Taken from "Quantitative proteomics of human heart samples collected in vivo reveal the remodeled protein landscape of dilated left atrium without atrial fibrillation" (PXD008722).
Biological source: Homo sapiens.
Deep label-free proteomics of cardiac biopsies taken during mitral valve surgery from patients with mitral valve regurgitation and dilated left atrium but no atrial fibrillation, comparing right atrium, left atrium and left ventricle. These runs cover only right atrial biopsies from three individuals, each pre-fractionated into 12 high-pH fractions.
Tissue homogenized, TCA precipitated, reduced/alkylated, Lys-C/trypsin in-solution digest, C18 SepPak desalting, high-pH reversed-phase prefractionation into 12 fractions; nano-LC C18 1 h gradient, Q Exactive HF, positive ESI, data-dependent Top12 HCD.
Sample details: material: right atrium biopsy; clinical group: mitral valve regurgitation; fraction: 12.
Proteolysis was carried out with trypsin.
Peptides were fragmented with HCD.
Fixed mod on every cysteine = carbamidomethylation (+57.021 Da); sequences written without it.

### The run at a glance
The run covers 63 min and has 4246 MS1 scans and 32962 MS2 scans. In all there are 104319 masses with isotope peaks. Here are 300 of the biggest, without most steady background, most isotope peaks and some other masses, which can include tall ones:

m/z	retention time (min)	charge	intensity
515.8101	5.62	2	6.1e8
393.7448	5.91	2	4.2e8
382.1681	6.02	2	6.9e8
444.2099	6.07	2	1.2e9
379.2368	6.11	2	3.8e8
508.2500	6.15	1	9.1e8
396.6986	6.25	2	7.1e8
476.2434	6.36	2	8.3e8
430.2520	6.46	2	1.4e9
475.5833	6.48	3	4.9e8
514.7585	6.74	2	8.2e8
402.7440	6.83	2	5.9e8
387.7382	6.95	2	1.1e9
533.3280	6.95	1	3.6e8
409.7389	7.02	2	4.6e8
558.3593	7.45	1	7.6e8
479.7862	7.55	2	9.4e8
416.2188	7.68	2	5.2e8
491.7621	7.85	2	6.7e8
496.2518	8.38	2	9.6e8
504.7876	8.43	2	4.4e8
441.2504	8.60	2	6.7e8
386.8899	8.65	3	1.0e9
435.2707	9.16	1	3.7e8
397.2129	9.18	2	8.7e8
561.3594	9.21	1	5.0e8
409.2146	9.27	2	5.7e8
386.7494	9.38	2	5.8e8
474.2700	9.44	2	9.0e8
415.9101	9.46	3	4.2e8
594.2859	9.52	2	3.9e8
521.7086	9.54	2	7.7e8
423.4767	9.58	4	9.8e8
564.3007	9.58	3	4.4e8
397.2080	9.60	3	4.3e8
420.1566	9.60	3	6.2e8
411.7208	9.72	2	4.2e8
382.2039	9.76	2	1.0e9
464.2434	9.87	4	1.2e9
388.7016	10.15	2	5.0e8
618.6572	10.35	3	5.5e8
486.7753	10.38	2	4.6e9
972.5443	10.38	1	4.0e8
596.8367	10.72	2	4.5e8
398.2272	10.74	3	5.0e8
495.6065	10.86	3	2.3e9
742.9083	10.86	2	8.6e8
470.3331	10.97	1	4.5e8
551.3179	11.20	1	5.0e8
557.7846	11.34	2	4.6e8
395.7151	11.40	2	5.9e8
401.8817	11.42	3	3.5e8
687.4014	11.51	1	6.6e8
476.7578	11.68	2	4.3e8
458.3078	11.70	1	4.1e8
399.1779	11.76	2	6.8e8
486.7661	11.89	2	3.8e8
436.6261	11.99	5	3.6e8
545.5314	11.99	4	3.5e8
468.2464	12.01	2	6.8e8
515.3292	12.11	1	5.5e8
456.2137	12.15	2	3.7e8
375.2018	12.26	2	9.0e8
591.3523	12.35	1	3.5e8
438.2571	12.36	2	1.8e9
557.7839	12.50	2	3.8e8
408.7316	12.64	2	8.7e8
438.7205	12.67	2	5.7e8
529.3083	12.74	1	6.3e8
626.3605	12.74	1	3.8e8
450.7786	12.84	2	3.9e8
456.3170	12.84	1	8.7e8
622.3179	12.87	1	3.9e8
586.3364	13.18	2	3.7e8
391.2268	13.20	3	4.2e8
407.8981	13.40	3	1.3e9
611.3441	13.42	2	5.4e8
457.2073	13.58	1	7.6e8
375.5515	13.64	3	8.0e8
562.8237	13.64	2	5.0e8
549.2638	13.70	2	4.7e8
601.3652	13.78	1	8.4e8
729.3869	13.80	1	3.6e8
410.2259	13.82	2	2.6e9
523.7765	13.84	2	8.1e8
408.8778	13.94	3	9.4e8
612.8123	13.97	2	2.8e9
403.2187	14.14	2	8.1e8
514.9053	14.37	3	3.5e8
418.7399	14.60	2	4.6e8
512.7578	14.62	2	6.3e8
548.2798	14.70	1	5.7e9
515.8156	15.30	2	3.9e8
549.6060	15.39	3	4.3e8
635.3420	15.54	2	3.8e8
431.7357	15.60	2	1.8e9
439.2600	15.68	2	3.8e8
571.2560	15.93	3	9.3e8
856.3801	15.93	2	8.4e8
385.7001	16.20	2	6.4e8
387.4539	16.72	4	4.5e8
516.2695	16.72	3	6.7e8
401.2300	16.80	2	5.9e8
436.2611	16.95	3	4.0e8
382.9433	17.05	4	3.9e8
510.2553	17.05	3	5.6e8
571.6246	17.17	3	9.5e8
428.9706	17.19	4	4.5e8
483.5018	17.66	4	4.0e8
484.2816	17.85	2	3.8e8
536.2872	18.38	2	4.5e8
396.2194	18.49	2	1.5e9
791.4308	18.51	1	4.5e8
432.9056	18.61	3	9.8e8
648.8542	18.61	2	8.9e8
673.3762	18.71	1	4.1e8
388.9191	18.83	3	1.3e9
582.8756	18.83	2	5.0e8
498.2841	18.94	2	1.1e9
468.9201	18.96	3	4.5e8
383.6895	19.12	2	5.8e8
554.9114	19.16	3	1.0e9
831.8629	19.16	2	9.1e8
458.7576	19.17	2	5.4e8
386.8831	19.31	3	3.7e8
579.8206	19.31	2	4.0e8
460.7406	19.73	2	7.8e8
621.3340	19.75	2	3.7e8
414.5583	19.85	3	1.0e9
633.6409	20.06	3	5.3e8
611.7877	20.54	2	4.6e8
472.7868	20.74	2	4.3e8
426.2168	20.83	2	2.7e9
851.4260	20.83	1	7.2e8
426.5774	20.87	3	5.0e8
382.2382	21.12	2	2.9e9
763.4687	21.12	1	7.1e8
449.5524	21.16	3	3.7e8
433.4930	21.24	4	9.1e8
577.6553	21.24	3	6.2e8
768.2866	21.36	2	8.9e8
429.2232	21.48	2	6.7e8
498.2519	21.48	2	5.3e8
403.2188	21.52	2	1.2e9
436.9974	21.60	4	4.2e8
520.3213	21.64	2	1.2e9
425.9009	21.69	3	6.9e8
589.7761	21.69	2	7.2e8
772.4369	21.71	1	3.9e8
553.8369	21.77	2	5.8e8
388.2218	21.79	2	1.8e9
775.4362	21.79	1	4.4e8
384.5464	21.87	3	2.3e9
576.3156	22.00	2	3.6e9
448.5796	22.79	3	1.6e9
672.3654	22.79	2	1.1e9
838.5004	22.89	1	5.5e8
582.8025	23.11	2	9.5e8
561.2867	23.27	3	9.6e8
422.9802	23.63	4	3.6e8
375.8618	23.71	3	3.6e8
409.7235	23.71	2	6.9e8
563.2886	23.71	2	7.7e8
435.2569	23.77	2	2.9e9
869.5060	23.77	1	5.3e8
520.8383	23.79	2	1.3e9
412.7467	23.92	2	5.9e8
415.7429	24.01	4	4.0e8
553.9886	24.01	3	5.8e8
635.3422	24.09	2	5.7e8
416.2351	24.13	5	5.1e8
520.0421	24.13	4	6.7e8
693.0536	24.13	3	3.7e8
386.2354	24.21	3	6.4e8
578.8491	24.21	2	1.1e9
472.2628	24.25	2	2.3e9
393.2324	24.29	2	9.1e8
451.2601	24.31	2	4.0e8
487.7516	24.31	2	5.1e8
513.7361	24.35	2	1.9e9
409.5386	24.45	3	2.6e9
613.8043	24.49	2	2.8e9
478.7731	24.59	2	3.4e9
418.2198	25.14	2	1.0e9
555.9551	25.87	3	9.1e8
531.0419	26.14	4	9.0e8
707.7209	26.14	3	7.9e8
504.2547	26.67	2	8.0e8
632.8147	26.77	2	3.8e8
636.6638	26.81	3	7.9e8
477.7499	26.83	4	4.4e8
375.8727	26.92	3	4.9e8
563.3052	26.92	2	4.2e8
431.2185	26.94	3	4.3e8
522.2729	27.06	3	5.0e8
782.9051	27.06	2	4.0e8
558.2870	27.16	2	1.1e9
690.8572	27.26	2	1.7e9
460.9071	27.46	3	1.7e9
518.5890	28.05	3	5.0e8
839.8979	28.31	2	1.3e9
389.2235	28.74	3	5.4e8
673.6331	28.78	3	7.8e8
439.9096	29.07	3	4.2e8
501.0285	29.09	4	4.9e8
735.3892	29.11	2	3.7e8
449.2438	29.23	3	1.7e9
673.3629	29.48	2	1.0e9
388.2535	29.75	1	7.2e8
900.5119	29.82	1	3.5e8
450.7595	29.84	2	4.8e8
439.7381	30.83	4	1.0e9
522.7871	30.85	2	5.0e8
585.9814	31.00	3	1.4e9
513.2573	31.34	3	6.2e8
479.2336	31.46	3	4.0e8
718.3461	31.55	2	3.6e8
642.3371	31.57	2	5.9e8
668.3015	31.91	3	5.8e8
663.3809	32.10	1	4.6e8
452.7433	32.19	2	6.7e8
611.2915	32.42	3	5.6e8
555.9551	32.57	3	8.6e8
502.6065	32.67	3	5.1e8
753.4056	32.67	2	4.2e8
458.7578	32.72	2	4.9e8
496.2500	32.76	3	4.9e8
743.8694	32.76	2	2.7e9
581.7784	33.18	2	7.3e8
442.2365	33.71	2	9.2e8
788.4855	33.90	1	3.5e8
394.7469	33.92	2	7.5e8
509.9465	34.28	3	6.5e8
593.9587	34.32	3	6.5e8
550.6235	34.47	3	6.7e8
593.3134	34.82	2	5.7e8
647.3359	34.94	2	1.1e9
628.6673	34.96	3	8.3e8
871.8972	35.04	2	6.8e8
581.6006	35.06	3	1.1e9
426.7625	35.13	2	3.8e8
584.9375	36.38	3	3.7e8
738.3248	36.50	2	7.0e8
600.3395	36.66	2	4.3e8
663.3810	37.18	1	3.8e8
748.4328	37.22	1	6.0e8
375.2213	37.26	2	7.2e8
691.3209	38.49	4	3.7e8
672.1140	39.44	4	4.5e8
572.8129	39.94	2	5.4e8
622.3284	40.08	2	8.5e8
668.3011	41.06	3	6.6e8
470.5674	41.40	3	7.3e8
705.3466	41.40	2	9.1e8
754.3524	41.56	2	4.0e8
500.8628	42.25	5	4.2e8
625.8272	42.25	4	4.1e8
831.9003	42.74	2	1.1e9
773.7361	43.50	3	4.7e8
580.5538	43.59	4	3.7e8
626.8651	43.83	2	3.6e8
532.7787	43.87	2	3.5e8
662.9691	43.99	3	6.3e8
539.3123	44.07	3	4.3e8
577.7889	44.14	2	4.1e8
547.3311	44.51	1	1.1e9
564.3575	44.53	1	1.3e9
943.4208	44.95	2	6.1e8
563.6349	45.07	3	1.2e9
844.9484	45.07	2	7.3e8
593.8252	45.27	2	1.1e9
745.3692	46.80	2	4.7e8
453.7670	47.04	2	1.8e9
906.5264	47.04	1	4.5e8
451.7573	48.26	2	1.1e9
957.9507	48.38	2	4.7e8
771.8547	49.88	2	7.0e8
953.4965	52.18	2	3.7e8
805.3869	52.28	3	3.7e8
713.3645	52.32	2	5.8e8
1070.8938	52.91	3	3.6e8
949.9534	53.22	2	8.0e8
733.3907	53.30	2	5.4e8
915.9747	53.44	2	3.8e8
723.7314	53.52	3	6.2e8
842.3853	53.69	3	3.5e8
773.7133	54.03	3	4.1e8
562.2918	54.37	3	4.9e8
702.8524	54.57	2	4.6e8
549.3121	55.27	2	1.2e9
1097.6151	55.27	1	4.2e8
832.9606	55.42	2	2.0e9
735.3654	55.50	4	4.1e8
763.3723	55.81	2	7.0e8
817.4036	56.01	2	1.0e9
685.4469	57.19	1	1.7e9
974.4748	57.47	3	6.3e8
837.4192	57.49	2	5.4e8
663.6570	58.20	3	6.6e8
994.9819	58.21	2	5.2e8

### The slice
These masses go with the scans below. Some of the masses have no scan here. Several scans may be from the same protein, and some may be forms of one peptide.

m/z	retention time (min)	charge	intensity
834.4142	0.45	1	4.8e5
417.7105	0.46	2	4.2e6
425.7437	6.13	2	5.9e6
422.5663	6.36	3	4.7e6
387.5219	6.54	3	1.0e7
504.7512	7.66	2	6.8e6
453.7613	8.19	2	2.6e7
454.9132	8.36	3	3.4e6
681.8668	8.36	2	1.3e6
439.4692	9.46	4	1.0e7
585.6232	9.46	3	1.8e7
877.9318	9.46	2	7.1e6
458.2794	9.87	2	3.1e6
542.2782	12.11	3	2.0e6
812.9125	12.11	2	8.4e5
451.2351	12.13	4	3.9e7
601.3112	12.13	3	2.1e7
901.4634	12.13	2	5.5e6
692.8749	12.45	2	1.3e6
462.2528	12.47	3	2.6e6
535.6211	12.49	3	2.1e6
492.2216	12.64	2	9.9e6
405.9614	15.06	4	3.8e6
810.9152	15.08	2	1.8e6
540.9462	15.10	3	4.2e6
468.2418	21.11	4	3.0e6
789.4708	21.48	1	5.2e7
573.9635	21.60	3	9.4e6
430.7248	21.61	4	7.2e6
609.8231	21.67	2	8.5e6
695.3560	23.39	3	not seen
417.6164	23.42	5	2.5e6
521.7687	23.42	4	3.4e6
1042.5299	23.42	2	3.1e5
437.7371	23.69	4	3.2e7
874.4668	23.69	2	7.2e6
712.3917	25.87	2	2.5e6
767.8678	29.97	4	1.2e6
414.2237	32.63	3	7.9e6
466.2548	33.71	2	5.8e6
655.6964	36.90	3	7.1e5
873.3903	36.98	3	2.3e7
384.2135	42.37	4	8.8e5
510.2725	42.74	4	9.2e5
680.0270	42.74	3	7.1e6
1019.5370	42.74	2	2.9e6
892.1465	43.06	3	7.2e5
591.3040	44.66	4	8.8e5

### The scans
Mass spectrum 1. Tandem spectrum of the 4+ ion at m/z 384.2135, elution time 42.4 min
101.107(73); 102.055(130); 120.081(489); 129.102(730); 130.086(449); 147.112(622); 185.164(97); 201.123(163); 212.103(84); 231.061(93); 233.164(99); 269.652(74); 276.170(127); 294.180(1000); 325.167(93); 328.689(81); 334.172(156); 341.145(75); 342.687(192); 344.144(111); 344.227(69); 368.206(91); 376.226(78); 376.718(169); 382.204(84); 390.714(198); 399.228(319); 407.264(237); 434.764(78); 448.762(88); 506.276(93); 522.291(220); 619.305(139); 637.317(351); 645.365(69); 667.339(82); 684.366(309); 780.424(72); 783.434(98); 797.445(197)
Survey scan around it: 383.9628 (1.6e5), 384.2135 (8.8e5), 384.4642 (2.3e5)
Peak labels:
  147.112 y1
  294.180 y2
  407.264 y3
  522.291 y4
  637.317 y5
  129.102 b2(2+)
  344.227 b3
  684.366 b6
  342.687 b6(2+)
  797.445 b7
  399.228 b7(2+)
  448.762 b8(2+)
  506.276 b9(2+)
  130.086 y1-NH3
  276.170 y2-H2O
  619.305 y5-H2O
  269.652 b5-NH3(2+)
  667.339 b6-NH3
  334.172 b6-NH3(2+)
  780.424 b7-NH3
  390.714 b7-NH3(2+)
  101.107 a1
  212.103 int(PN)
  231.061 int(DD)
  341.145 int(PNE)
  344.144 int(DDL)
  102.055 imm E
  120.081 imm F
Proposed peptides:
  KKSPNELVDDLFK with an M+1 precursor - 0.99

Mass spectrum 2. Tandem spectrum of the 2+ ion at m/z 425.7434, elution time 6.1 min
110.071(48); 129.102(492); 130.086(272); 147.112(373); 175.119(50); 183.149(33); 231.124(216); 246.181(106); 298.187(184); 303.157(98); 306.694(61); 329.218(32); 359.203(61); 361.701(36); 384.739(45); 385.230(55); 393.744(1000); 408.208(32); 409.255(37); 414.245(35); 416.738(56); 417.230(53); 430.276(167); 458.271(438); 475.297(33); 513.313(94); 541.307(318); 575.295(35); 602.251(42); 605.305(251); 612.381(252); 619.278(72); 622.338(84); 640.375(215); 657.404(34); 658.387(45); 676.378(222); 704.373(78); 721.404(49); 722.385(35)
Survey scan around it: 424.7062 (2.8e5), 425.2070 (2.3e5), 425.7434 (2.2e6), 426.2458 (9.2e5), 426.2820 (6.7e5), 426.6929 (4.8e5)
Peak labels:
  147.112 y1
  246.181 y2
  359.203 b3
  458.271 b4
  605.305 b5
  303.157 b5(2+)
  704.373 b6
  129.102 y1-H2O
  130.086 y1-NH3
  329.218 y3-CH4SO
  541.307 b5-CH4SO
  640.375 b6-CH4SO
  430.276 a4
  676.378 a6
  393.744 parent-CH4SO(2+)
  416.738 parent-H2O(2+)
  417.230 parent-NH3(2+)
Proposed peptides:
  RTTVM[+15.9949]VK - 0.99

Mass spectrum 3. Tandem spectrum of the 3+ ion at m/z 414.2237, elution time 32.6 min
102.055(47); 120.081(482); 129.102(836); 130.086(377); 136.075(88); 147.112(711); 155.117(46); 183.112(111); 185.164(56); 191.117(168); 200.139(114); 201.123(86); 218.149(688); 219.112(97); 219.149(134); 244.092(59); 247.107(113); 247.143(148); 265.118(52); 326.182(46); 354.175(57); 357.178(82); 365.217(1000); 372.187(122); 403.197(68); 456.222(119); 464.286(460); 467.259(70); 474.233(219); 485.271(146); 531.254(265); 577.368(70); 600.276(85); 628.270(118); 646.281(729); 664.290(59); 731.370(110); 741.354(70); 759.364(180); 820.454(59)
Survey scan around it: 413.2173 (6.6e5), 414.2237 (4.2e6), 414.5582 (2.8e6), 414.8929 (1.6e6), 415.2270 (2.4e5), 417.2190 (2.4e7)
Peak labels:
  147.112 y1
  218.149 y2
  365.217 y3
  183.112 y3(2+)
  464.286 y4
  577.368 y5
  820.454 y8
  664.290 b6
  129.102 y1-H2O
  130.086 y1-NH3
  200.139 y2-H2O
  201.123 y2-NH3
  403.197 b3-H2O
  474.233 b4-H2O
  531.254 b5-H2O
  646.281 b6-H2O
  759.364 b7-H2O
  102.055 a1
  265.118 a2
  191.117 int(FA-CO)
  219.112 int(FA)
  219.149 int(VF-CO)
  244.092 int(AGD)
  247.143 int(VF)
  357.178 int(AGDL)
  372.187 int(KAGD)
  120.081 imm F
  136.075 imm Y
Proposed peptides:
  EYKAGDLVFAK - 0.99

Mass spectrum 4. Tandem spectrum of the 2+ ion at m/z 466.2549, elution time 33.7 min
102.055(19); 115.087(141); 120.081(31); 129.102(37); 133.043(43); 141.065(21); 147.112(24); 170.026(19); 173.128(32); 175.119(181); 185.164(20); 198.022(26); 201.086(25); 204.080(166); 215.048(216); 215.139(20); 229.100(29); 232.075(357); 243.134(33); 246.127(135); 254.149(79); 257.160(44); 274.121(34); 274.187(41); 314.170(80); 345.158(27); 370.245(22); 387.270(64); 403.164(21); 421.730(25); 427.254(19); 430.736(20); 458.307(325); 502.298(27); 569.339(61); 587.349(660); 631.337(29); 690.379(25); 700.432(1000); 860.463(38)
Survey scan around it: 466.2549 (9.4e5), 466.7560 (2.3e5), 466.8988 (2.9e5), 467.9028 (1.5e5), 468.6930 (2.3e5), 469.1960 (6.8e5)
Peak labels:
  175.119 y1
  274.187 y2
  387.270 y3
  458.307 y4
  587.349 y5
  700.432 y6
  860.463 y7
  430.736 y7(2+)
  232.075 b2
  345.158 b3
  257.160 y2-NH3
  370.245 y3-NH3
  569.339 y5-H2O
  421.730 y7-H2O(2+)
  204.080 a2
  201.086 int(EA)
  215.139 int(LE-CO)
  243.134 int(LE)
  246.127 int(CL-CO)
  274.121 int(CL)
  314.170 int(LEA)
  403.164 int(CLE)
  427.254 int(LEAL)
  102.055 imm E
  133.043 imm C(cam)
Proposed peptides:
  ACLEALVR - 0.99

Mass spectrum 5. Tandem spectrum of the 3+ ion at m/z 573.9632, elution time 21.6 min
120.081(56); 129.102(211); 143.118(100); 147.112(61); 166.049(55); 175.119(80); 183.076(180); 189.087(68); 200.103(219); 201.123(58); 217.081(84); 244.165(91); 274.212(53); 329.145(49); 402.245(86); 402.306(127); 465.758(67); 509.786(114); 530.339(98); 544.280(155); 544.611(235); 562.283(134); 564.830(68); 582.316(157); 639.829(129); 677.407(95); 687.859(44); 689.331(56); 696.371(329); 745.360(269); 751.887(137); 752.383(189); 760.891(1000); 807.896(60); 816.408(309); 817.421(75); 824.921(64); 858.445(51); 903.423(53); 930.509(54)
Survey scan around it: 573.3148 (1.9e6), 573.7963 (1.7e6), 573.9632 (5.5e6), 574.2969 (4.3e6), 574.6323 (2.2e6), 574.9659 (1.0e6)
Peak labels:
  175.119 y1
  402.245 y3
  530.339 y4
  677.407 y5
  582.316 y9(2+)
  639.829 y10(2+)
  696.371 y11(2+)
  760.891 y12(2+)
  824.921 y13(2+)
  200.103 b2
  329.145 b3
  687.859 y11-NH3(2+)
  751.887 y12-H2O(2+)
  752.383 y12-NH3(2+)
  816.408 y13-NH3(2+)
  183.076 b2-NH3
  120.081 imm F
Proposed peptides:
  AQEIDRSNEFKNLR - 0.99

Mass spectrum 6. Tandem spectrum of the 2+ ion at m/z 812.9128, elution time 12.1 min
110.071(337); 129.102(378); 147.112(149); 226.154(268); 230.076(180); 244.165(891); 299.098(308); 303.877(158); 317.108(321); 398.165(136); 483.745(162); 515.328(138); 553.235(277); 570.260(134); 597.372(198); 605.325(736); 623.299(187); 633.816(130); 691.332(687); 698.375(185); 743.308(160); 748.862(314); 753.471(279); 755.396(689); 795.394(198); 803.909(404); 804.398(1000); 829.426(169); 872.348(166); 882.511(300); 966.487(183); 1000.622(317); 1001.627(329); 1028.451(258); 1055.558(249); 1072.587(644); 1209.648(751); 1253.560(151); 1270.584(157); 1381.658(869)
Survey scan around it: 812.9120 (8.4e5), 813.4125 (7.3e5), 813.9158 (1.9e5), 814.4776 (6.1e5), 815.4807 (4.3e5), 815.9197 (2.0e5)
Peak labels:
  147.112 y1
  244.165 y2
  597.372 y5
  753.471 y6
  882.511 y7
  1072.587 y8
  1209.648 y9
  605.325 y9(2+)
  698.375 y11(2+)
  755.396 y12(2+)
  230.076 b2
  317.108 b3
  553.235 b5
  743.308 b6
  872.348 b7
  1028.451 b8
  1253.560 b10
  1381.658 b11
  691.332 b11(2+)
  129.102 y1-H2O
  226.154 y2-H2O
  1055.558 y8-NH3
  299.098 b3-H2O
  398.165 b4-H2O
  803.909 parent-H2O(2+)
  804.398 parent-NH3(2+)
  110.071 imm H
Proposed peptides:
  DNSVHW[+3.9949]ERPQKPK - 0.90

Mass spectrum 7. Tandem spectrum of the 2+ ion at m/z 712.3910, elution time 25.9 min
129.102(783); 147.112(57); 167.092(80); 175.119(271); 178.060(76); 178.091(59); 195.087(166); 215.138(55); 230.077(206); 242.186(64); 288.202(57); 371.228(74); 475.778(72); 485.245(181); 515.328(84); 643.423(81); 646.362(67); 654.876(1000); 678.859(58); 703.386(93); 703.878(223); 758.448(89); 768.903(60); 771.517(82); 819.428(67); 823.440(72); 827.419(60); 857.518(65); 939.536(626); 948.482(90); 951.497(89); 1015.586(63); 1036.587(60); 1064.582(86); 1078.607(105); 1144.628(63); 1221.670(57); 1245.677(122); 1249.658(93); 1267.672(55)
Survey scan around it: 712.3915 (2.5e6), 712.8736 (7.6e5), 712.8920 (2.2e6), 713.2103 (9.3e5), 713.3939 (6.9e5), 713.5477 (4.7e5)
Peak labels:
  175.119 y1
  939.536 y8
  654.876 y11(2+)
  230.077 b2
  485.245 b4
  823.440 b7
  951.497 b8
  1064.582 b9
  1249.658 b11
  1078.607 y9-NH3
  646.362 y11-NH3(2+)
  1036.587 a9
  1221.670 a11
  703.386 parent-H2O(2+)
  703.878 parent-NH3(2+)
Proposed peptides:
  DNVRPLQQLGQR - 0.99

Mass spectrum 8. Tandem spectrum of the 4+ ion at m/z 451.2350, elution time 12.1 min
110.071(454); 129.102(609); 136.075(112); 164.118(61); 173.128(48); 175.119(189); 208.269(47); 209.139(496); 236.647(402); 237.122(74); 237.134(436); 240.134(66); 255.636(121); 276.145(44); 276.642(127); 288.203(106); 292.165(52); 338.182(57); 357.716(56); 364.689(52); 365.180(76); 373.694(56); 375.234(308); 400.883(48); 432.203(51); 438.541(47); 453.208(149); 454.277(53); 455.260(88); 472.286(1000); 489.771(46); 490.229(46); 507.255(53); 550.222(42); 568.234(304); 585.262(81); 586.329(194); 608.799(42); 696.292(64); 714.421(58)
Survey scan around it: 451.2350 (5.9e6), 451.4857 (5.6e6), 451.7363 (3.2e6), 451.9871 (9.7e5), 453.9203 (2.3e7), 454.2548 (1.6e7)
Peak labels:
  175.119 y1
  288.203 y2
  375.234 y3
  472.286 y4
  236.647 y4(2+)
  586.329 y5
  714.421 y6
  357.716 y6(2+)
  489.771 y8(2+)
  237.134 b2
  338.182 b3
  453.208 b4
  568.234 b5
  696.292 b6
  608.799 b10(2+)
  454.277 y4-H2O
  455.260 y4-NH3
  550.222 b5-H2O
  209.139 a2
  292.165 int(YK)
  507.255 int(TYKN)
  110.071 imm H
  136.075 imm Y
Proposed peptides:
  HVTDDQKTYKNPSLR - 0.99

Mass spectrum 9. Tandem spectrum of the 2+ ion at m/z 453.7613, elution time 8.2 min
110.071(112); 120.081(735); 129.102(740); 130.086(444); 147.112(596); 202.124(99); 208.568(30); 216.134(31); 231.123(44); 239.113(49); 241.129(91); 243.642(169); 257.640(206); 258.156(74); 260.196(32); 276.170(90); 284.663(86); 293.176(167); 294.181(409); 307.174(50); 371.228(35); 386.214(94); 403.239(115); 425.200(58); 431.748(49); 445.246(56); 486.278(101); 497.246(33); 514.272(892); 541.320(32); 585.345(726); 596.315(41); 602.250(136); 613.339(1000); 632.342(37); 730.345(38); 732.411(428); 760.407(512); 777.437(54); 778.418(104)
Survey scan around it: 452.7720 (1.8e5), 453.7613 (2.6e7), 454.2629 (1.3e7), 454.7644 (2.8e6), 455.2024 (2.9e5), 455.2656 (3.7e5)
Peak labels:
  147.112 y1
  294.181 y2
  403.239 y6(2+)
  258.156 b2
  386.214 b3
  514.272 b4
  257.640 b4(2+)
  613.339 b5
  307.174 b5(2+)
  760.407 b6
  129.102 y1-H2O
  130.086 y1-NH3
  276.170 y2-H2O
  632.342 y5-NH3
  241.129 b2-NH3
  497.246 b4-NH3
  596.315 b5-NH3
  486.278 a4
  585.345 a5
  732.411 a6
  445.246 parent-NH3(2+)
  120.081 imm F
Proposed peptides:
  TRQQVFK - 0.99

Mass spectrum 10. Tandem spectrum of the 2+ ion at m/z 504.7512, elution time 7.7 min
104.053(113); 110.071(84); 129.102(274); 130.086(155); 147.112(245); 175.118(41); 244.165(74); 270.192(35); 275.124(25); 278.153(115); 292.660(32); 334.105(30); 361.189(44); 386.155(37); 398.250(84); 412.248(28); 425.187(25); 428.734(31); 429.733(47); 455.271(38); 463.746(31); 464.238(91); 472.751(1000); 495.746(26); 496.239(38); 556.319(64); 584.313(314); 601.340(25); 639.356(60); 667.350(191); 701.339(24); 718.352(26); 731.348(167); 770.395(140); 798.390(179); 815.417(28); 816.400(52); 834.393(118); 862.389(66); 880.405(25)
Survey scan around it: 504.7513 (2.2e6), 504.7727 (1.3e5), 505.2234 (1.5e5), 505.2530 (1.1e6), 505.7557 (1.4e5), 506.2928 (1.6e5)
Peak labels:
  147.112 y1
  278.153 y2
  425.187 y3
  270.192 b2
  398.250 b3
  455.271 b4
  584.313 b5
  292.660 b5(2+)
  731.348 b6
  862.389 b7
  129.102 y1-H2O
  130.086 y1-NH3
  361.189 y3-CH4SO
  667.350 b6-CH4SO
  798.390 b7-CH4SO
  556.319 a5
  834.393 a7
  472.751 parent-CH4SO(2+)
  495.746 parent-H2O(2+)
  496.239 parent-NH3(2+)
  334.105 int(GEM[+15.9949])
  104.053 imm M
Proposed peptides:
  RLQGEM[+15.9949]MK - 0.99

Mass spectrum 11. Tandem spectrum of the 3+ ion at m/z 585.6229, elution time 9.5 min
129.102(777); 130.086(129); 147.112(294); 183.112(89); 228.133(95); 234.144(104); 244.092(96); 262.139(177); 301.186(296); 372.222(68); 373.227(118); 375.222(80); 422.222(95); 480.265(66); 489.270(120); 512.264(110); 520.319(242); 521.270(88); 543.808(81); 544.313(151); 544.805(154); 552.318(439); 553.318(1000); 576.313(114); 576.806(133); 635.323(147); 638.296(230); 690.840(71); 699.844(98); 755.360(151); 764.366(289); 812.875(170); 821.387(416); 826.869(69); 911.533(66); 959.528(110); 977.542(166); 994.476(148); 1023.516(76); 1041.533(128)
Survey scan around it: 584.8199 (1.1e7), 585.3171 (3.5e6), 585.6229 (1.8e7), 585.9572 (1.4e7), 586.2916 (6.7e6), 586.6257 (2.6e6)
Peak labels:
  147.112 y1
  234.144 y2
  422.222 y4
  638.296 y6
  994.476 y9
  635.323 y11(2+)
  699.844 y12(2+)
  764.366 y13(2+)
  821.387 y14(2+)
  228.133 b2
  129.102 y1-H2O
  130.086 y1-NH3
  690.840 y12-H2O(2+)
  755.360 y13-H2O(2+)
  812.875 y14-NH3(2+)
Proposed peptides:
  INEEFKNNKSETSSK - 0.99

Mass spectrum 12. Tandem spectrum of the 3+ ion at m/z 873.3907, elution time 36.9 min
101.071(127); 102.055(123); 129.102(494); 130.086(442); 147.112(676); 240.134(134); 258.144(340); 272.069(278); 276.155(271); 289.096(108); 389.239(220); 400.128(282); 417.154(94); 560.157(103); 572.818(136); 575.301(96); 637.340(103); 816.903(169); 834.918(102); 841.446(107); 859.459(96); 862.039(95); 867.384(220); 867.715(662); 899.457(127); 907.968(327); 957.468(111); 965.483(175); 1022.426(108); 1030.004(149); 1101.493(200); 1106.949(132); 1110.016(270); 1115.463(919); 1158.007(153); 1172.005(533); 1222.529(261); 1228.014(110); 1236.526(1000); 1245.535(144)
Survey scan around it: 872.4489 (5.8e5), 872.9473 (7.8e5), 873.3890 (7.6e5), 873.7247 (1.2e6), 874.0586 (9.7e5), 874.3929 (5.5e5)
Peak labels:
  147.112 y1
  276.155 y2
  389.239 y3
  575.301 y5
  572.818 y10(2+)
  637.340 y11(2+)
  907.968 y15(2+)
  965.483 y16(2+)
  1030.004 y17(2+)
  1110.016 y18(2+)
  289.096 b2
  400.128 b3
  560.157 b4
  1022.426 b16(2+)
  1115.463 b18(2+)
  1172.005 b19(2+)
  1236.526 b20(2+)
  129.102 y1-H2O
  130.086 y1-NH3
  258.144 y2-H2O
  899.457 y15-NH3(2+)
  272.069 b2-NH3
  1106.949 b18-NH3(2+)
  1228.014 b20-NH3(2+)
  867.384 parent-H2O(3+)
  867.715 parent-NH3(3+)
  101.071 imm Q
  102.055 imm E
Proposed peptides:
  CQQ[-17.0265]CEDQQREEATRLQGELEK - 0.65
  CQ[-17.0265]QCEDQQREEATRLQGELEK - 0.10
The peaks do not settle the modification site.

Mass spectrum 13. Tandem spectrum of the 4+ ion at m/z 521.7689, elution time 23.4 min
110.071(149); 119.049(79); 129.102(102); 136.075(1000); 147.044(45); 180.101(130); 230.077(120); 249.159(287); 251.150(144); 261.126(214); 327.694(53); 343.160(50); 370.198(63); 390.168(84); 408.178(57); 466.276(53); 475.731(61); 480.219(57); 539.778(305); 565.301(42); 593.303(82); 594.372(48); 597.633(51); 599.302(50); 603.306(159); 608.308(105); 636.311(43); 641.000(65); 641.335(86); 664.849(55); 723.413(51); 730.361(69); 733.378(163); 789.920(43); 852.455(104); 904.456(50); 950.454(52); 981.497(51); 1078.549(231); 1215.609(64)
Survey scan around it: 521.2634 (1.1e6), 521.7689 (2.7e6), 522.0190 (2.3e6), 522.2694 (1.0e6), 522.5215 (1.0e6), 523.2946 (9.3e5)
Peak labels:
  466.276 y3
  594.372 y4
  723.413 y5
  852.455 y6
  981.497 y7
  1078.549 y8
  539.778 y8(2+)
  1215.609 y9
  608.308 y9(2+)
  664.849 y10(2+)
  733.378 y11(2+)
  789.920 y12(2+)
  904.456 y14(2+)
  603.306 y14(3+)
  641.000 y15(3+)
  129.102 y1-H2O
  599.302 y9-H2O(2+)
  249.159 a2
  230.077 int(DN)
  251.150 int(IH)
  343.160 int(LDN)
  480.219 int(DNIH)
  110.071 imm H
  136.075 imm Y
  641.335 y15(3+) 13C
Proposed peptides:
  YLDNIHLHPEEEKYRK - 0.99

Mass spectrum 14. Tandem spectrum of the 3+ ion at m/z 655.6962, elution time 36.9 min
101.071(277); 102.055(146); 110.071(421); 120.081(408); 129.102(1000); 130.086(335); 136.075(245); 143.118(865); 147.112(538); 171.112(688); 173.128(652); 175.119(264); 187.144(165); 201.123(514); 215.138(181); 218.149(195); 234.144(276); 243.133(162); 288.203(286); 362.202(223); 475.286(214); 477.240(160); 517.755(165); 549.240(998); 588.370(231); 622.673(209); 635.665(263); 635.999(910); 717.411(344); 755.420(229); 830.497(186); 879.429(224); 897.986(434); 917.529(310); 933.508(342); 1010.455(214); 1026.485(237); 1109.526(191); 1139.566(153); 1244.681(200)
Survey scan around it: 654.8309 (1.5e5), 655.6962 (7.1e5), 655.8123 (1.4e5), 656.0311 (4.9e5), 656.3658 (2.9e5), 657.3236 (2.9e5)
Peak labels:
  147.112 y1
  234.144 y2
  362.202 y3
  475.286 y4
  588.370 y5
  717.411 y6
  830.497 y7
  917.529 y8
  1244.681 y11
  755.420 y13(2+)
  897.986 y16(2+)
  933.508 y17(2+)
  622.673 y17(3+)
  171.112 b2
  129.102 y1-H2O
  130.086 y1-NH3
  143.118 a2
  173.128 int(SL-CO)
  201.123 int(SL)
  215.138 int(LE-CO)
  243.133 int(LE)
  101.071 imm Q
  102.055 imm E
  110.071 imm H
Proposed peptides:
  VAGDLHKAQQSLELIQSK - 0.99

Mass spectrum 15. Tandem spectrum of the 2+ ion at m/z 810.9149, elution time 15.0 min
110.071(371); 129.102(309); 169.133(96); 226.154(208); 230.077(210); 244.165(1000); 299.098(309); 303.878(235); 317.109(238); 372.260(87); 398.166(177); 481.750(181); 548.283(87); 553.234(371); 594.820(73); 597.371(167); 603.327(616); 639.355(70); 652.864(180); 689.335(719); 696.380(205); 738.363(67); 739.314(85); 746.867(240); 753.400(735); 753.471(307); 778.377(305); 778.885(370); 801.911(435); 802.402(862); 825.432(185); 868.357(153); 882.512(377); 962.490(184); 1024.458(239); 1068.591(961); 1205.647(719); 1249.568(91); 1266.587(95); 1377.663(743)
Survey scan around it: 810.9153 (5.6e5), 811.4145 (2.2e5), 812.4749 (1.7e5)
Relative to scan 6, this peptide measures about 4.00 Da lighter. Recurring here: that scan's b2, b3, b5, y2, y5, y6 and y7. Shifted by that mass: that scan's b6 to 739.314, b7 to 868.357, b8 to 1024.458, b10 to 1249.568, b11 to 1377.663.
Peak labels:
  244.165 y2
  372.260 y3
  597.371 y5
  753.471 y6
  882.512 y7
  1068.591 y8
  1205.647 y9
  603.327 y9(2+)
  652.864 y10(2+)
  696.380 y11(2+)
  753.400 y12(2+)
  230.077 b2
  317.109 b3
  553.234 b5
  739.314 b6
  868.357 b7
  1024.458 b8
  1249.568 b10
  1377.663 b11
  689.335 b11(2+)
  129.102 y1-H2O
  226.154 y2-H2O
  594.820 y9-NH3(2+)
  299.098 b3-H2O
  398.166 b4-H2O
  801.911 parent-H2O(2+)
  802.402 parent-NH3(2+)
  110.071 imm H
Proposed peptides:
  DNSVHWERPQKPK - 0.99

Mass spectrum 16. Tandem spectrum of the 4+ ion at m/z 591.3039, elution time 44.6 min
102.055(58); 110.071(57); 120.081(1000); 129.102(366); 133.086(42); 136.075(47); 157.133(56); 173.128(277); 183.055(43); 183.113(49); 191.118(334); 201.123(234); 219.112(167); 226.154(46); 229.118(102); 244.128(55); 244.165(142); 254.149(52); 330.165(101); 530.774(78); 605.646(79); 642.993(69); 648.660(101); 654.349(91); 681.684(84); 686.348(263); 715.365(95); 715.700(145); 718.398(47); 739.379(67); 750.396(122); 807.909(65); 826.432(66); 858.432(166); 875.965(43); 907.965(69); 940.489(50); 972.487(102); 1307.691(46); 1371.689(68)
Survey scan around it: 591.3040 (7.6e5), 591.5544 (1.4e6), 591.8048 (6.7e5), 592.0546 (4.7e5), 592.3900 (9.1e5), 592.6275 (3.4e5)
Peak labels:
  244.165 y2
  530.774 y9(2+)
  1371.689 y12
  686.348 y12(2+)
  750.396 y13(2+)
  807.909 y14(2+)
  858.432 y15(2+)
  907.965 y16(2+)
  605.646 y16(3+)
  972.487 y17(2+)
  648.660 y17(3+)
  681.684 y18(3+)
  715.365 y19(3+)
  219.112 b2
  129.102 y1-H2O
  226.154 y2-H2O
  1307.691 y12-CH4SO
  654.349 y12-CH4SO(2+)
  718.398 y13-CH4SO(2+)
  826.432 y15-CH4SO(2+)
  875.965 y16-CH4SO(2+)
  940.489 y17-CH4SO(2+)
  191.118 a2
  173.128 int(TV-CO)
  183.113 int(TV-H2O)
  201.123 int(TV)
  229.118 int(VE)
  244.128 int(DK)
  330.165 int(TVE)
  102.055 imm E
  120.081 imm F
  715.700 y19(3+) 13C
Proposed peptides:
  FATVEVTDKPVDEALREAM[+15.9949]PK - 0.99

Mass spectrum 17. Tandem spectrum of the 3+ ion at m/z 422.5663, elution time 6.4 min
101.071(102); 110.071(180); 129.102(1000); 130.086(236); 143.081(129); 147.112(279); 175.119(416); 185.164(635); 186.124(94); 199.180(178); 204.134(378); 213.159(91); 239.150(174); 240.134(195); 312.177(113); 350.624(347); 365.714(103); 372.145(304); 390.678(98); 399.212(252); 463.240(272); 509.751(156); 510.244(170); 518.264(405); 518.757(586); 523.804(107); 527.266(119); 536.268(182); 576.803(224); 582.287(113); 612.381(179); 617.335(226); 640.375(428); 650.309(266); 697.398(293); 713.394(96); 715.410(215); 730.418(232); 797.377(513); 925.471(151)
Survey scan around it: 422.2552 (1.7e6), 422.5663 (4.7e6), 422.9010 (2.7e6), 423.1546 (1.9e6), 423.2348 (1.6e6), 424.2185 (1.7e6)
Peak labels:
  175.119 y1
  312.177 y2
  399.212 y3
  536.268 y4
  650.309 y5
  797.377 y6
  925.471 y7
  463.240 y7(2+)
  527.266 y8(2+)
  576.803 y9(2+)
  213.159 b2
  730.418 b6
  365.714 b6(2+)
  390.678 y6-NH3(2+)
  518.757 y8-NH3(2+)
  713.394 b6-NH3
  185.164 a2
  101.071 imm Q
  110.071 imm H
Proposed peptides:
  LVQKFNHSHR - 0.99

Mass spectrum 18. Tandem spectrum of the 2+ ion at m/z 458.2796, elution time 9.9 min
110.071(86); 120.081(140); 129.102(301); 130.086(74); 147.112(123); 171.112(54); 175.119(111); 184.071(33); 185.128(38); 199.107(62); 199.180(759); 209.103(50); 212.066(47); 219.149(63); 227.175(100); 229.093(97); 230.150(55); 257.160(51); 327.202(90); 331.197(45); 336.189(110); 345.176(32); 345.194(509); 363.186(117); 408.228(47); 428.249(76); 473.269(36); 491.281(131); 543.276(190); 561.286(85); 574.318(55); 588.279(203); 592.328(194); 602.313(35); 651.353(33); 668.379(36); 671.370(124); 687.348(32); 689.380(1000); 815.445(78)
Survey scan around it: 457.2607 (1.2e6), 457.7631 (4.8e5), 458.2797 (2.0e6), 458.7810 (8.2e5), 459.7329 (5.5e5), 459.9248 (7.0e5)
Peak labels:
  147.112 y1
  363.186 y3
  491.281 y4
  592.328 y5
  689.380 y6
  345.194 y6(2+)
  227.175 b2
  129.102 y1-H2O
  130.086 y1-NH3
  345.176 y3-H2O
  473.269 y4-H2O
  574.318 y5-H2O
  671.370 y6-H2O
  336.189 y6-H2O(2+)
  199.180 a2
  171.112 int(PT-CO)
  199.107 int(PT)
  230.150 int(TK)
  327.202 int(PTK)
  331.197 int(TKT)
  428.249 int(PTKT)
  543.276 int(PTKTD)
Proposed peptides:
  LIPTKTDK - 0.99

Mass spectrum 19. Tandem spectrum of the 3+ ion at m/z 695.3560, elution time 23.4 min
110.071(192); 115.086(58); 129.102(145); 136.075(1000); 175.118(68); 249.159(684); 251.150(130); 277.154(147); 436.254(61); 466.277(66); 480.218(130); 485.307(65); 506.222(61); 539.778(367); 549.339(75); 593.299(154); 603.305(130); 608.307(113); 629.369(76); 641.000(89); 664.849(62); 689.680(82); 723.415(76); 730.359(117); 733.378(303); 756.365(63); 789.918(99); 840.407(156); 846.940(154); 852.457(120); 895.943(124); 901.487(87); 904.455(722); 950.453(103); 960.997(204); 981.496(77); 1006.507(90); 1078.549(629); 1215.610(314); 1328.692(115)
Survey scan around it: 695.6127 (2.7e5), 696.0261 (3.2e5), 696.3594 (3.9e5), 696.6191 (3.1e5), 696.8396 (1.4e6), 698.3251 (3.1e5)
The same neutral mass as scan 13, at another charge and at about the same time. The peaks in common include that scan's y9, y9(2+), y10(2+), y11(2+), y12(2+), y14(2+), y14(3+) and y15(3+).
Peak labels:
  466.277 y3
  723.415 y5
  852.457 y6
  981.496 y7
  1078.549 y8
  539.778 y8(2+)
  1215.610 y9
  608.307 y9(2+)
  1328.692 y10
  664.849 y10(2+)
  733.378 y11(2+)
  789.918 y12(2+)
  846.940 y13(2+)
  904.455 y14(2+)
  603.305 y14(3+)
  960.997 y15(2+)
  641.000 y15(3+)
  277.154 b2
  506.222 b4
  756.365 b6
  1006.507 b8
  129.102 y1-H2O
  895.943 y14-NH3(2+)
  249.159 a2
  689.680 parent-NH3(3+)
  251.150 int(IH)
  480.218 int(DNIH)
  110.071 imm H
  136.075 imm Y
Proposed peptides:
  YLDNIHLHPEEEKYRK - 0.99

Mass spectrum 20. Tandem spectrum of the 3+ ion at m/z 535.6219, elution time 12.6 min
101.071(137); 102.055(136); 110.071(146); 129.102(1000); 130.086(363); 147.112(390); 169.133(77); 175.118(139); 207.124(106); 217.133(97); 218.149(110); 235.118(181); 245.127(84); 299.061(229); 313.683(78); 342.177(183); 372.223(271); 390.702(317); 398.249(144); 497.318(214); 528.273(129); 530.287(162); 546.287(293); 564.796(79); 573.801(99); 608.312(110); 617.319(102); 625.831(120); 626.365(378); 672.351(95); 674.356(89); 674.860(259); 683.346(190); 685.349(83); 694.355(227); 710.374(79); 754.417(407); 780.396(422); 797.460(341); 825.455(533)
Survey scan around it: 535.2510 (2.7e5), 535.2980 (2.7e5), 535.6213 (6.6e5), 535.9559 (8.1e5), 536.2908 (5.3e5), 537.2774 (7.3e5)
Peak labels:
  147.112 y1
  218.149 y2
  372.223 y4
  546.287 y6
  683.346 y7
  342.177 y7(2+)
  780.396 y8
  390.702 y8(2+)
  398.249 b3
  497.318 b4
  626.365 b5
  313.683 b5(2+)
  754.417 b6
  825.455 b7
  530.287 b9(2+)
  573.801 b10(2+)
  617.319 b11(2+)
  694.355 b13(2+)
  129.102 y1-H2O
  130.086 y1-NH3
  528.273 y6-H2O
  564.796 b10-H2O(2+)
  608.312 b11-H2O(2+)
  685.349 b13-H2O(2+)
  797.460 a7
  207.124 int(PH-CO)
  235.118 int(PH)
  101.071 imm Q
  102.055 imm E
  110.071 imm H
Proposed peptides:
  RLQVEQAPHSSPGAK - 0.99

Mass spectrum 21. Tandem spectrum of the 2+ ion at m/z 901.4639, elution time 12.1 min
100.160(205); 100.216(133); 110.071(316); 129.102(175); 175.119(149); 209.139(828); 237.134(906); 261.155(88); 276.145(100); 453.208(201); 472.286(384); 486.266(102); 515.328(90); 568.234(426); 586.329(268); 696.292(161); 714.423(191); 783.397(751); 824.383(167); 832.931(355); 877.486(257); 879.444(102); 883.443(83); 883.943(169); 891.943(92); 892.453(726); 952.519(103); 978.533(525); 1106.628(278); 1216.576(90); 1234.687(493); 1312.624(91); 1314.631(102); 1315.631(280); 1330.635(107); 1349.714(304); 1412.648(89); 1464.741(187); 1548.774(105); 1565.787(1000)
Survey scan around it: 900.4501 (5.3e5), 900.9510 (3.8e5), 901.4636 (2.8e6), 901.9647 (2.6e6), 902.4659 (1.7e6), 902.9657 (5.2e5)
The same neutral mass as scan 8, in a different charge state and at about the same time. Shared peaks include that scan's b2, b4, b5, b6, y1, y4, y5 and y6.
Peak labels:
  175.119 y1
  472.286 y4
  586.329 y5
  714.423 y6
  877.486 y7
  978.533 y8
  1106.628 y9
  1234.687 y10
  1349.714 y11
  1464.741 y12
  1565.787 y13
  783.397 y13(2+)
  832.931 y14(2+)
  237.134 b2
  453.208 b4
  568.234 b5
  696.292 b6
  824.383 b7
  1330.635 b11
  1312.624 b11-H2O
  209.139 a2
  892.453 parent-H2O(2+)
  110.071 imm H
Proposed peptides:
  HVTDDQKTYKNPSLR - 0.99

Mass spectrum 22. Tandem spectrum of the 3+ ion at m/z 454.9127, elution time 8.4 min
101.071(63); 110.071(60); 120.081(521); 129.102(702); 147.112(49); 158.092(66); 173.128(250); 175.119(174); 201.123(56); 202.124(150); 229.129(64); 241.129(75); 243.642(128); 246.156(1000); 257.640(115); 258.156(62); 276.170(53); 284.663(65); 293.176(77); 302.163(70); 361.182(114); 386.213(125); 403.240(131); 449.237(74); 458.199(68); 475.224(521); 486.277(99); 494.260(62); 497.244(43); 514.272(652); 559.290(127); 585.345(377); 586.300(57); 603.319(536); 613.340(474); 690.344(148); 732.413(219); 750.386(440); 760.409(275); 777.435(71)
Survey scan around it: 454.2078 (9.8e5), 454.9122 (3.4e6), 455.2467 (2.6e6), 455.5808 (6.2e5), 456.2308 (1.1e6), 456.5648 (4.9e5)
Compared with scan 9, the neutral mass is about 456.21 Da heavier. The peaks in common include scan 9's b2, b3, b4, b4(2+), b5 and b6. Moved by the same mass: scan 9's y1 to 603.319 (y5 here), y2 to 750.386 (y6 here).
Peak labels:
  175.119 y1
  246.156 y2
  361.182 y3
  475.224 y4
  603.319 y5
  302.163 y5(2+)
  750.386 y6
  258.156 b2
  386.213 b3
  514.272 b4
  257.640 b4(2+)
  613.340 b5
  760.409 b6
  559.290 b9(2+)
  158.092 y1-NH3
  229.129 y2-NH3
  458.199 y4-NH3
  241.129 b2-NH3
  497.244 b4-NH3
  486.277 a4
  585.345 a5
  732.413 a6
  449.237 parent-NH3(3+)
  276.170 int(FK)
  101.071 imm Q
  120.081 imm F
Proposed peptides:
  TRQQVFKNDAR - 0.99

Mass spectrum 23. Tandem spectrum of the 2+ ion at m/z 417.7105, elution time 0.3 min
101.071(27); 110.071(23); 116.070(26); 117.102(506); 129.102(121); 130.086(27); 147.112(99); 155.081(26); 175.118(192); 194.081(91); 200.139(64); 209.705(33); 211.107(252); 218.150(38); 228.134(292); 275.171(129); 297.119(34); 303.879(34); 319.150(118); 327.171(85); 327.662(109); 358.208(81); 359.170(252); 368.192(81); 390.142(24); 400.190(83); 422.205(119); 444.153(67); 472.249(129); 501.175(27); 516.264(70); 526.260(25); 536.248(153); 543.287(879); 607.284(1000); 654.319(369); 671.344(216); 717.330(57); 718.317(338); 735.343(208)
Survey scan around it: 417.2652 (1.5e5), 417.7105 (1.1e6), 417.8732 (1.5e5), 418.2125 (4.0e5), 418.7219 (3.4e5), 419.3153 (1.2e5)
Peak labels:
  147.112 y1
  218.150 y2
  275.171 y3
  422.205 y4
  536.248 y5
  607.284 y6
  735.343 y7
  228.134 b2
  129.102 y1-H2O
  130.086 y1-NH3
  358.208 y4-CH4SO
  472.249 y5-CH4SO
  543.287 y6-CH4SO
  671.344 y7-CH4SO
  718.317 y7-NH3
  211.107 b2-NH3
  200.139 a2
  390.142 int(ANM[+15.9949]G)
  101.071 imm Q
Proposed peptides:
  VQANM[+15.9949]GAK - 0.99

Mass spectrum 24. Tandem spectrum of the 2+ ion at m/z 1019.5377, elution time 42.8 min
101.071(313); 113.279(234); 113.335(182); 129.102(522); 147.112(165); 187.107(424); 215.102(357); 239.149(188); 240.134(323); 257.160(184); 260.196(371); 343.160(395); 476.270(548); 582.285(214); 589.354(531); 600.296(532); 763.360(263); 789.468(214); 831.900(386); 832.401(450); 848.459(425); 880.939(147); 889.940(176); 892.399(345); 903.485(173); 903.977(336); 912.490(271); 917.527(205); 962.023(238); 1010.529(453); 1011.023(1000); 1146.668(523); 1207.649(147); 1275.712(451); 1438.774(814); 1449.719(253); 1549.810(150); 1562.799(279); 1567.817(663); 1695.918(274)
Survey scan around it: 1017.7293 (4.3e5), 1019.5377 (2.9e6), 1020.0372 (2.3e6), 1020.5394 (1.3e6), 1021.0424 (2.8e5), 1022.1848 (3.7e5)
Peak labels:
  147.112 y1
  260.196 y2
  476.270 y4
  589.354 y5
  789.468 y7
  917.527 y8
  1146.668 y10
  1275.712 y11
  1438.774 y12
  1567.817 y13
  1695.918 y14
  848.459 y14(2+)
  912.490 y15(2+)
  962.023 y16(2+)
  215.102 b2
  343.160 b3
  600.296 b5
  763.360 b6
  892.399 b7
  1449.719 b12
  1562.799 b13
  889.940 b15(2+)
  129.102 y1-H2O
  1549.810 y13-H2O
  903.485 y15-H2O(2+)
  903.977 y15-NH3(2+)
  582.285 b5-H2O
  880.939 b15-H2O(2+)
  187.107 a2
  1010.529 parent-H2O(2+)
  1011.023 parent-NH3(2+)
  257.160 int(QK)
  101.071 imm Q
Proposed peptides:
  DVQKEYEKTQTVLSELK - 0.99

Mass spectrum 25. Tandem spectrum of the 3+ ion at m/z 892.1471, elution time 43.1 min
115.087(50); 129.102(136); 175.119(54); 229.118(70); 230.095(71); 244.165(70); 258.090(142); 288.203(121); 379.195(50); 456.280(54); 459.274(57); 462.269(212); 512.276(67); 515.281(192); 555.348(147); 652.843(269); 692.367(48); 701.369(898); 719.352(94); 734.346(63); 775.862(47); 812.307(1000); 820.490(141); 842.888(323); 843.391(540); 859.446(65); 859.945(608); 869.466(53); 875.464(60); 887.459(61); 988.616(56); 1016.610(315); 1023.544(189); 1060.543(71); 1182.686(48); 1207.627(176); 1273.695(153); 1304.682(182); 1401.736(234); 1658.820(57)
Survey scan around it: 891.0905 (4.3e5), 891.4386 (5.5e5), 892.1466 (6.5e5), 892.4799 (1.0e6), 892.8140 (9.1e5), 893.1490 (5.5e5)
Peak labels:
  244.165 y2
  515.281 y5
  869.466 y9
  1023.544 y11
  512.276 y11(2+)
  1207.627 y13
  1304.682 y14
  652.843 y14(2+)
  1401.736 y15
  701.369 y15(2+)
  1658.820 y17
  1060.543 y22(2+)
  229.118 b2
  456.280 b4
  555.348 b5
  820.490 b8
  459.274 b9(2+)
  1016.610 b10
  1273.695 b12
  129.102 y1-H2O
  692.367 y15-H2O(2+)
  988.616 a10
  230.095 int(PC-CO)
  258.090 int(PC)
  379.195 int(PPPS)
  462.269 int(PPAPV)
Proposed peptides:
  VEVKVPPAPVPCPPPSPGPSAVPSSPK - 0.99

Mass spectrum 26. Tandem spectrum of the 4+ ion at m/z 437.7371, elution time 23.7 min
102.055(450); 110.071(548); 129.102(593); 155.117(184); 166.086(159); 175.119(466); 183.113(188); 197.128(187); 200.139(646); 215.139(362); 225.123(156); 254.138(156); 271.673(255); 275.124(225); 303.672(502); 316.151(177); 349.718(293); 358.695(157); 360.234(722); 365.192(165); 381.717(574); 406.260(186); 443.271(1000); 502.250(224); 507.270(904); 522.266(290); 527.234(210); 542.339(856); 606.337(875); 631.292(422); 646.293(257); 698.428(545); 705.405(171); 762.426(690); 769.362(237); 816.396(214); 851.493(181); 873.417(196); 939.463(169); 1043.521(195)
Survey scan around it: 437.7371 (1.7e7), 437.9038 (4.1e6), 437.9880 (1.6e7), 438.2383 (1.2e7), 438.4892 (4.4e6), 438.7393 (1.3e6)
Peak labels:
  175.119 y1
  360.234 y3
  507.270 y4
  254.138 y4(2+)
  606.337 y5
  303.672 y5(2+)
  705.405 y6
  762.426 y7
  381.717 y7(2+)
  365.192 b3
  502.250 b4
  631.292 b5
  316.151 b5(2+)
  873.417 b7
  1043.521 b9
  522.266 b9(2+)
  443.271 y4-CH4SO
  542.339 y5-CH4SO
  271.673 y5-CH4SO(2+)
  698.428 y7-CH4SO
  349.718 y7-CH4SO(2+)
  200.139 a2
  275.124 int(HH)
  102.055 imm E
  110.071 imm H
Proposed peptides:
  NLHHELELGVVM[+15.9949]GKR - 0.99

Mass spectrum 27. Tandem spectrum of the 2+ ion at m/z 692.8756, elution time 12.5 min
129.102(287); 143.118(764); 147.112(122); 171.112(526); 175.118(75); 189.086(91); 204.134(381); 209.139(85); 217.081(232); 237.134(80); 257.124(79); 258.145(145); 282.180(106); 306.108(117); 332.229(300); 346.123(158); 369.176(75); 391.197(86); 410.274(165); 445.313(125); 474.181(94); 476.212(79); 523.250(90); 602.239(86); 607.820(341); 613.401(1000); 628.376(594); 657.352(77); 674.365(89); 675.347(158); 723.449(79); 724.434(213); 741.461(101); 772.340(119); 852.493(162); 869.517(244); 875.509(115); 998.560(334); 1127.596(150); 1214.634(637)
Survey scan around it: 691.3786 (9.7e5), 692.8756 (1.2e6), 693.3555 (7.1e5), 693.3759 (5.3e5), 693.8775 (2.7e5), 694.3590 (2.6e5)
Peak labels:
  147.112 y1
  204.134 y2
  332.229 y3
  445.313 y4
  613.401 y6
  741.461 y7
  869.517 y8
  998.560 y9
  1127.596 y10
  1214.634 y11
  607.820 y11(2+)
  657.352 y12(2+)
  171.112 b2
  258.145 b3
  772.340 b7
  129.102 y1-H2O
  724.434 y7-NH3
  852.493 y8-NH3
  369.176 b4-H2O
  143.118 a2
  189.086 int(SE-CO)
  217.081 int(SE)
  257.124 int(QQ)
  282.180 int(PAL)
  346.123 int(SEE)
  410.274 int(PALK)
  474.181 int(SEEQ)
Proposed peptides:
  AVSEEQQPALKGK - 0.99

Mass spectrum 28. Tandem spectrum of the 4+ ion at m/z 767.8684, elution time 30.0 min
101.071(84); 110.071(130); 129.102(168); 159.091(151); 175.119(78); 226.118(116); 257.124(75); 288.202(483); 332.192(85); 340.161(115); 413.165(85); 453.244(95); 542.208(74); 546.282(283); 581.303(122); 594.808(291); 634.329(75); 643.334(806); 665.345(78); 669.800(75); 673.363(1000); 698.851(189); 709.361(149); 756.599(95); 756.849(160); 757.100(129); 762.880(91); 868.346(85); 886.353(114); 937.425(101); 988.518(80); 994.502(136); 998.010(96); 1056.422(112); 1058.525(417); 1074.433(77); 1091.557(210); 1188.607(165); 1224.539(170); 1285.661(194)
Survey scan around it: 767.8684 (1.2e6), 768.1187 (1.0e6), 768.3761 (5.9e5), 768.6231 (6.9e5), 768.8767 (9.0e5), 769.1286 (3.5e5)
Peak labels:
  332.192 y3
  994.502 y9
  1091.557 y10
  546.282 y10(2+)
  1188.607 y11
  594.808 y11(2+)
  1285.661 y12
  643.334 y12(2+)
  665.345 y18(3+)
  1074.433 b10
  129.102 y1-H2O
  634.329 y12-H2O(2+)
  698.851 y13-NH3(2+)
  762.880 y14-NH3(2+)
  1056.422 b10-H2O
  226.118 int(PQ)
  257.124 int(QQ)
  340.161 int(PQN)
  413.165 int(PGEE)
  453.244 int(PQNL)
  542.208 int(PGEEE)
  581.303 int(PQNLQ)
  709.361 int(PQNLQQ)
  101.071 imm Q
  110.071 imm H
  159.091 imm W
Proposed peptides:
  TSPGEEEGTWPQNLQQPPPPGQHKDGQK with an M+1 precursor - 0.60

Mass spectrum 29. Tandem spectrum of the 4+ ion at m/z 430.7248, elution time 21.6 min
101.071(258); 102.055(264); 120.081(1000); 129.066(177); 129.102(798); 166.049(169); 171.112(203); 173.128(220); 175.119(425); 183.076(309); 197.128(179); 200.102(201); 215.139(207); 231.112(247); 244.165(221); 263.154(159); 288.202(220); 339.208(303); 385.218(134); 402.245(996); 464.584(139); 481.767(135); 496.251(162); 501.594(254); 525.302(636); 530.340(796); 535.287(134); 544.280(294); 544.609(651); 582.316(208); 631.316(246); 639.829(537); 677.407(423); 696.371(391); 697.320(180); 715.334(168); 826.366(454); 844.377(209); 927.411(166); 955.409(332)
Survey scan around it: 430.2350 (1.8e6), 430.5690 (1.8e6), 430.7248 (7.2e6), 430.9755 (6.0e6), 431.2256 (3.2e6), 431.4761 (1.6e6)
The same neutral mass as scan 5, in a different charge state and at about the same time. The peaks in common include that scan's b2, y1, y3, y4, y5, y9(2+), y10(2+) and y11(2+).
Peak labels:
  175.119 y1
  288.202 y2
  402.245 y3
  530.340 y4
  677.407 y5
  339.208 y5(2+)
  582.316 y9(2+)
  639.829 y10(2+)
  696.371 y11(2+)
  464.584 y11(3+)
  200.102 b2
  385.218 y3-NH3
  631.316 y10-NH3(2+)
  183.076 b2-NH3
  101.071 imm Q
  102.055 imm E
  120.081 imm F
Proposed peptides:
  AQEIDRSNEFKNLR - 0.99

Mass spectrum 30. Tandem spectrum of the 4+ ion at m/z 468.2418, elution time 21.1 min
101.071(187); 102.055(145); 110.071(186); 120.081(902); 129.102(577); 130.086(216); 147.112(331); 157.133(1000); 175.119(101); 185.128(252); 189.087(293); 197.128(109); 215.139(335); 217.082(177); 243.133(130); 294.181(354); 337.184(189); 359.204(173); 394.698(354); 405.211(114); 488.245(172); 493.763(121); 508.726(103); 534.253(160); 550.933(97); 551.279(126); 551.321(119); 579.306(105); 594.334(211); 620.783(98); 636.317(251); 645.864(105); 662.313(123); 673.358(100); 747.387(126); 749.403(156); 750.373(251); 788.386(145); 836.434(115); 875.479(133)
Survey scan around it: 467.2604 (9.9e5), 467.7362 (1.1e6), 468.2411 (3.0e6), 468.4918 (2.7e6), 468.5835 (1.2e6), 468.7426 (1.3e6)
Peak labels:
  147.112 y1
  294.181 y2
  551.279 y4
  750.373 y6
  185.128 b2
  129.102 y1-H2O
  130.086 y1-NH3
  405.211 y3-H2O
  534.253 y4-NH3
  662.313 y5-NH3
  488.245 b9-NH3(2+)
  157.133 a2
  215.139 int(LE-CO)
  243.133 int(LE)
  101.071 imm Q
  102.055 imm E
  110.071 imm H
  120.081 imm F
Proposed peptides:
  ALELDHKNAQAQQEFK - 0.90

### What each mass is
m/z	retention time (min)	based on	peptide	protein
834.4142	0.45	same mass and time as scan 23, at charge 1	VQANM[+15.9949]GAK	ALDH6A1
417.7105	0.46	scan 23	VQANM[+15.9949]GAK	ALDH6A1
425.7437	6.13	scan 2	RTTVM[+15.9949]VK	A2M
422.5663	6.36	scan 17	LVQKFNHSHR	NSFL1C
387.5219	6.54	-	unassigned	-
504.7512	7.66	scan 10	RLQGEM[+15.9949]MK	VAPA
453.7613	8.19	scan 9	TRQQVFK	LYRM7
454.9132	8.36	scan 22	TRQQVFKNDAR	LYRM7
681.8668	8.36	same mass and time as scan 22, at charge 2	TRQQVFKNDAR	LYRM7
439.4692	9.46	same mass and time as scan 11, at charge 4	INEEFKNNKSETSSK	LYRM7
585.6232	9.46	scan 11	INEEFKNNKSETSSK	LYRM7
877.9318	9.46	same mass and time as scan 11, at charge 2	INEEFKNNKSETSSK	LYRM7
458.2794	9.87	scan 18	LIPTKTDK	KTN1
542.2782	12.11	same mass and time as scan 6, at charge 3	DNSVHW[+3.9949]ERPQKPK	A2M
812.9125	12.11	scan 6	DNSVHW[+3.9949]ERPQKPK	A2M
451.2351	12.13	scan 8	HVTDDQKTYKNPSLR	CAP2
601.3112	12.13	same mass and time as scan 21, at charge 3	HVTDDQKTYKNPSLR	CAP2
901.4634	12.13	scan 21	HVTDDQKTYKNPSLR	CAP2
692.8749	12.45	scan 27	AVSEEQQPALKGK	ABCF1
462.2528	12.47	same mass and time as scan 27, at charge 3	AVSEEQQPALKGK	ABCF1
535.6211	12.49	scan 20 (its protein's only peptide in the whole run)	RLQVEQAPHSSPGAK	HDDC3 (rests on one peptide)
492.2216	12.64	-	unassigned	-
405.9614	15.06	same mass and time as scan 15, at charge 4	DNSVHWERPQKPK	A2M
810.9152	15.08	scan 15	DNSVHWERPQKPK	A2M
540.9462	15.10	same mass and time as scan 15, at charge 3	DNSVHWERPQKPK	A2M
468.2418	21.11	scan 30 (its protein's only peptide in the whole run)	ALELDHKNAQAQQEFK	DNAJC7 (rests on one peptide)
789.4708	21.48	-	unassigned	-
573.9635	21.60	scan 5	AQEIDRSNEFKNLR	IVD
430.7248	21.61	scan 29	AQEIDRSNEFKNLR	IVD
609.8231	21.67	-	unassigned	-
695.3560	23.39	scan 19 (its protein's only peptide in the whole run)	YLDNIHLHPEEEKYRK	UBXN6 (rests on one peptide)
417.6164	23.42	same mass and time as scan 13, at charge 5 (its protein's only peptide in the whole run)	YLDNIHLHPEEEKYRK	UBXN6 (rests on one peptide)
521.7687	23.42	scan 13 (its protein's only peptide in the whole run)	YLDNIHLHPEEEKYRK	UBXN6 (rests on one peptide)
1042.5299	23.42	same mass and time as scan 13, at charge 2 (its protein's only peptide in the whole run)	YLDNIHLHPEEEKYRK	UBXN6 (rests on one peptide)
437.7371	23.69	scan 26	NLHHELELGVVM[+15.9949]GKR	FAHD1
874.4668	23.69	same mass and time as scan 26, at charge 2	NLHHELELGVVM[+15.9949]GKR	FAHD1
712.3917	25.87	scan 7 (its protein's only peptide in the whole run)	DNVRPLQQLGQR	CA4 (rests on one peptide)
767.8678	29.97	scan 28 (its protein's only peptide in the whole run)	TSPGEEEGTWPQNLQQPPPPGQHKDGQK with an M+1 precursor (uncertain)	SPTB, if the peptide is right (rests on one peptide)
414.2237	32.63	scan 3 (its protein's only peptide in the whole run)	EYKAGDLVFAK	HDGFL3 (rests on one peptide)
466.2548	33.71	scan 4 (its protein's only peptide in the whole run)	ACLEALVR	LRRC14B (rests on one peptide)
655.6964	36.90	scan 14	VAGDLHKAQQSLELIQSK	KTN1
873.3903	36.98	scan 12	CQQ[-17.0265]CEDQQREEATRLQGELEK (uncertain)	SLMAP, if the peptide is right
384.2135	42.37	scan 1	KKSPNELVDDLFK with an M+1 precursor	NSFL1C
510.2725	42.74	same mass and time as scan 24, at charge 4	DVQKEYEKTQTVLSELK	SLMAP
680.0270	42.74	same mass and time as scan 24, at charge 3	DVQKEYEKTQTVLSELK	SLMAP
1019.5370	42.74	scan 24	DVQKEYEKTQTVLSELK	SLMAP
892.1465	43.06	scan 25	VEVKVPPAPVPCPPPSPGPSAVPSSPK	BAG3
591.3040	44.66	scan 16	FATVEVTDKPVDEALREAM[+15.9949]PK	HEBP1

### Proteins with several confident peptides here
- Scans 1 and 17: 2 peptides of NSFL1 cofactor p47 (NSFL1C, Q9UNZ2). These scans cover residues 112-124 and 308-317 of its 370 residues.
- Scans 2, 6 and 15: 2 peptides of Alpha-2-macroglobulin (A2M, P01023). These scans cover residues 117-123 and 1178-1190 of its 1474 residues.
- Scans 9, 11 and 22: 3 peptides of Complex III assembly factor LYRM7 (LYRM7, Q5U5X0). These scans cover residues 17-27 and 36-50 of its 104 residues.
- Scans 14 and 18: 2 peptides of Kinectin (KTN1, Q86UP2). These scans cover residues 47-54 and 1279-1296 of its 1357 residues.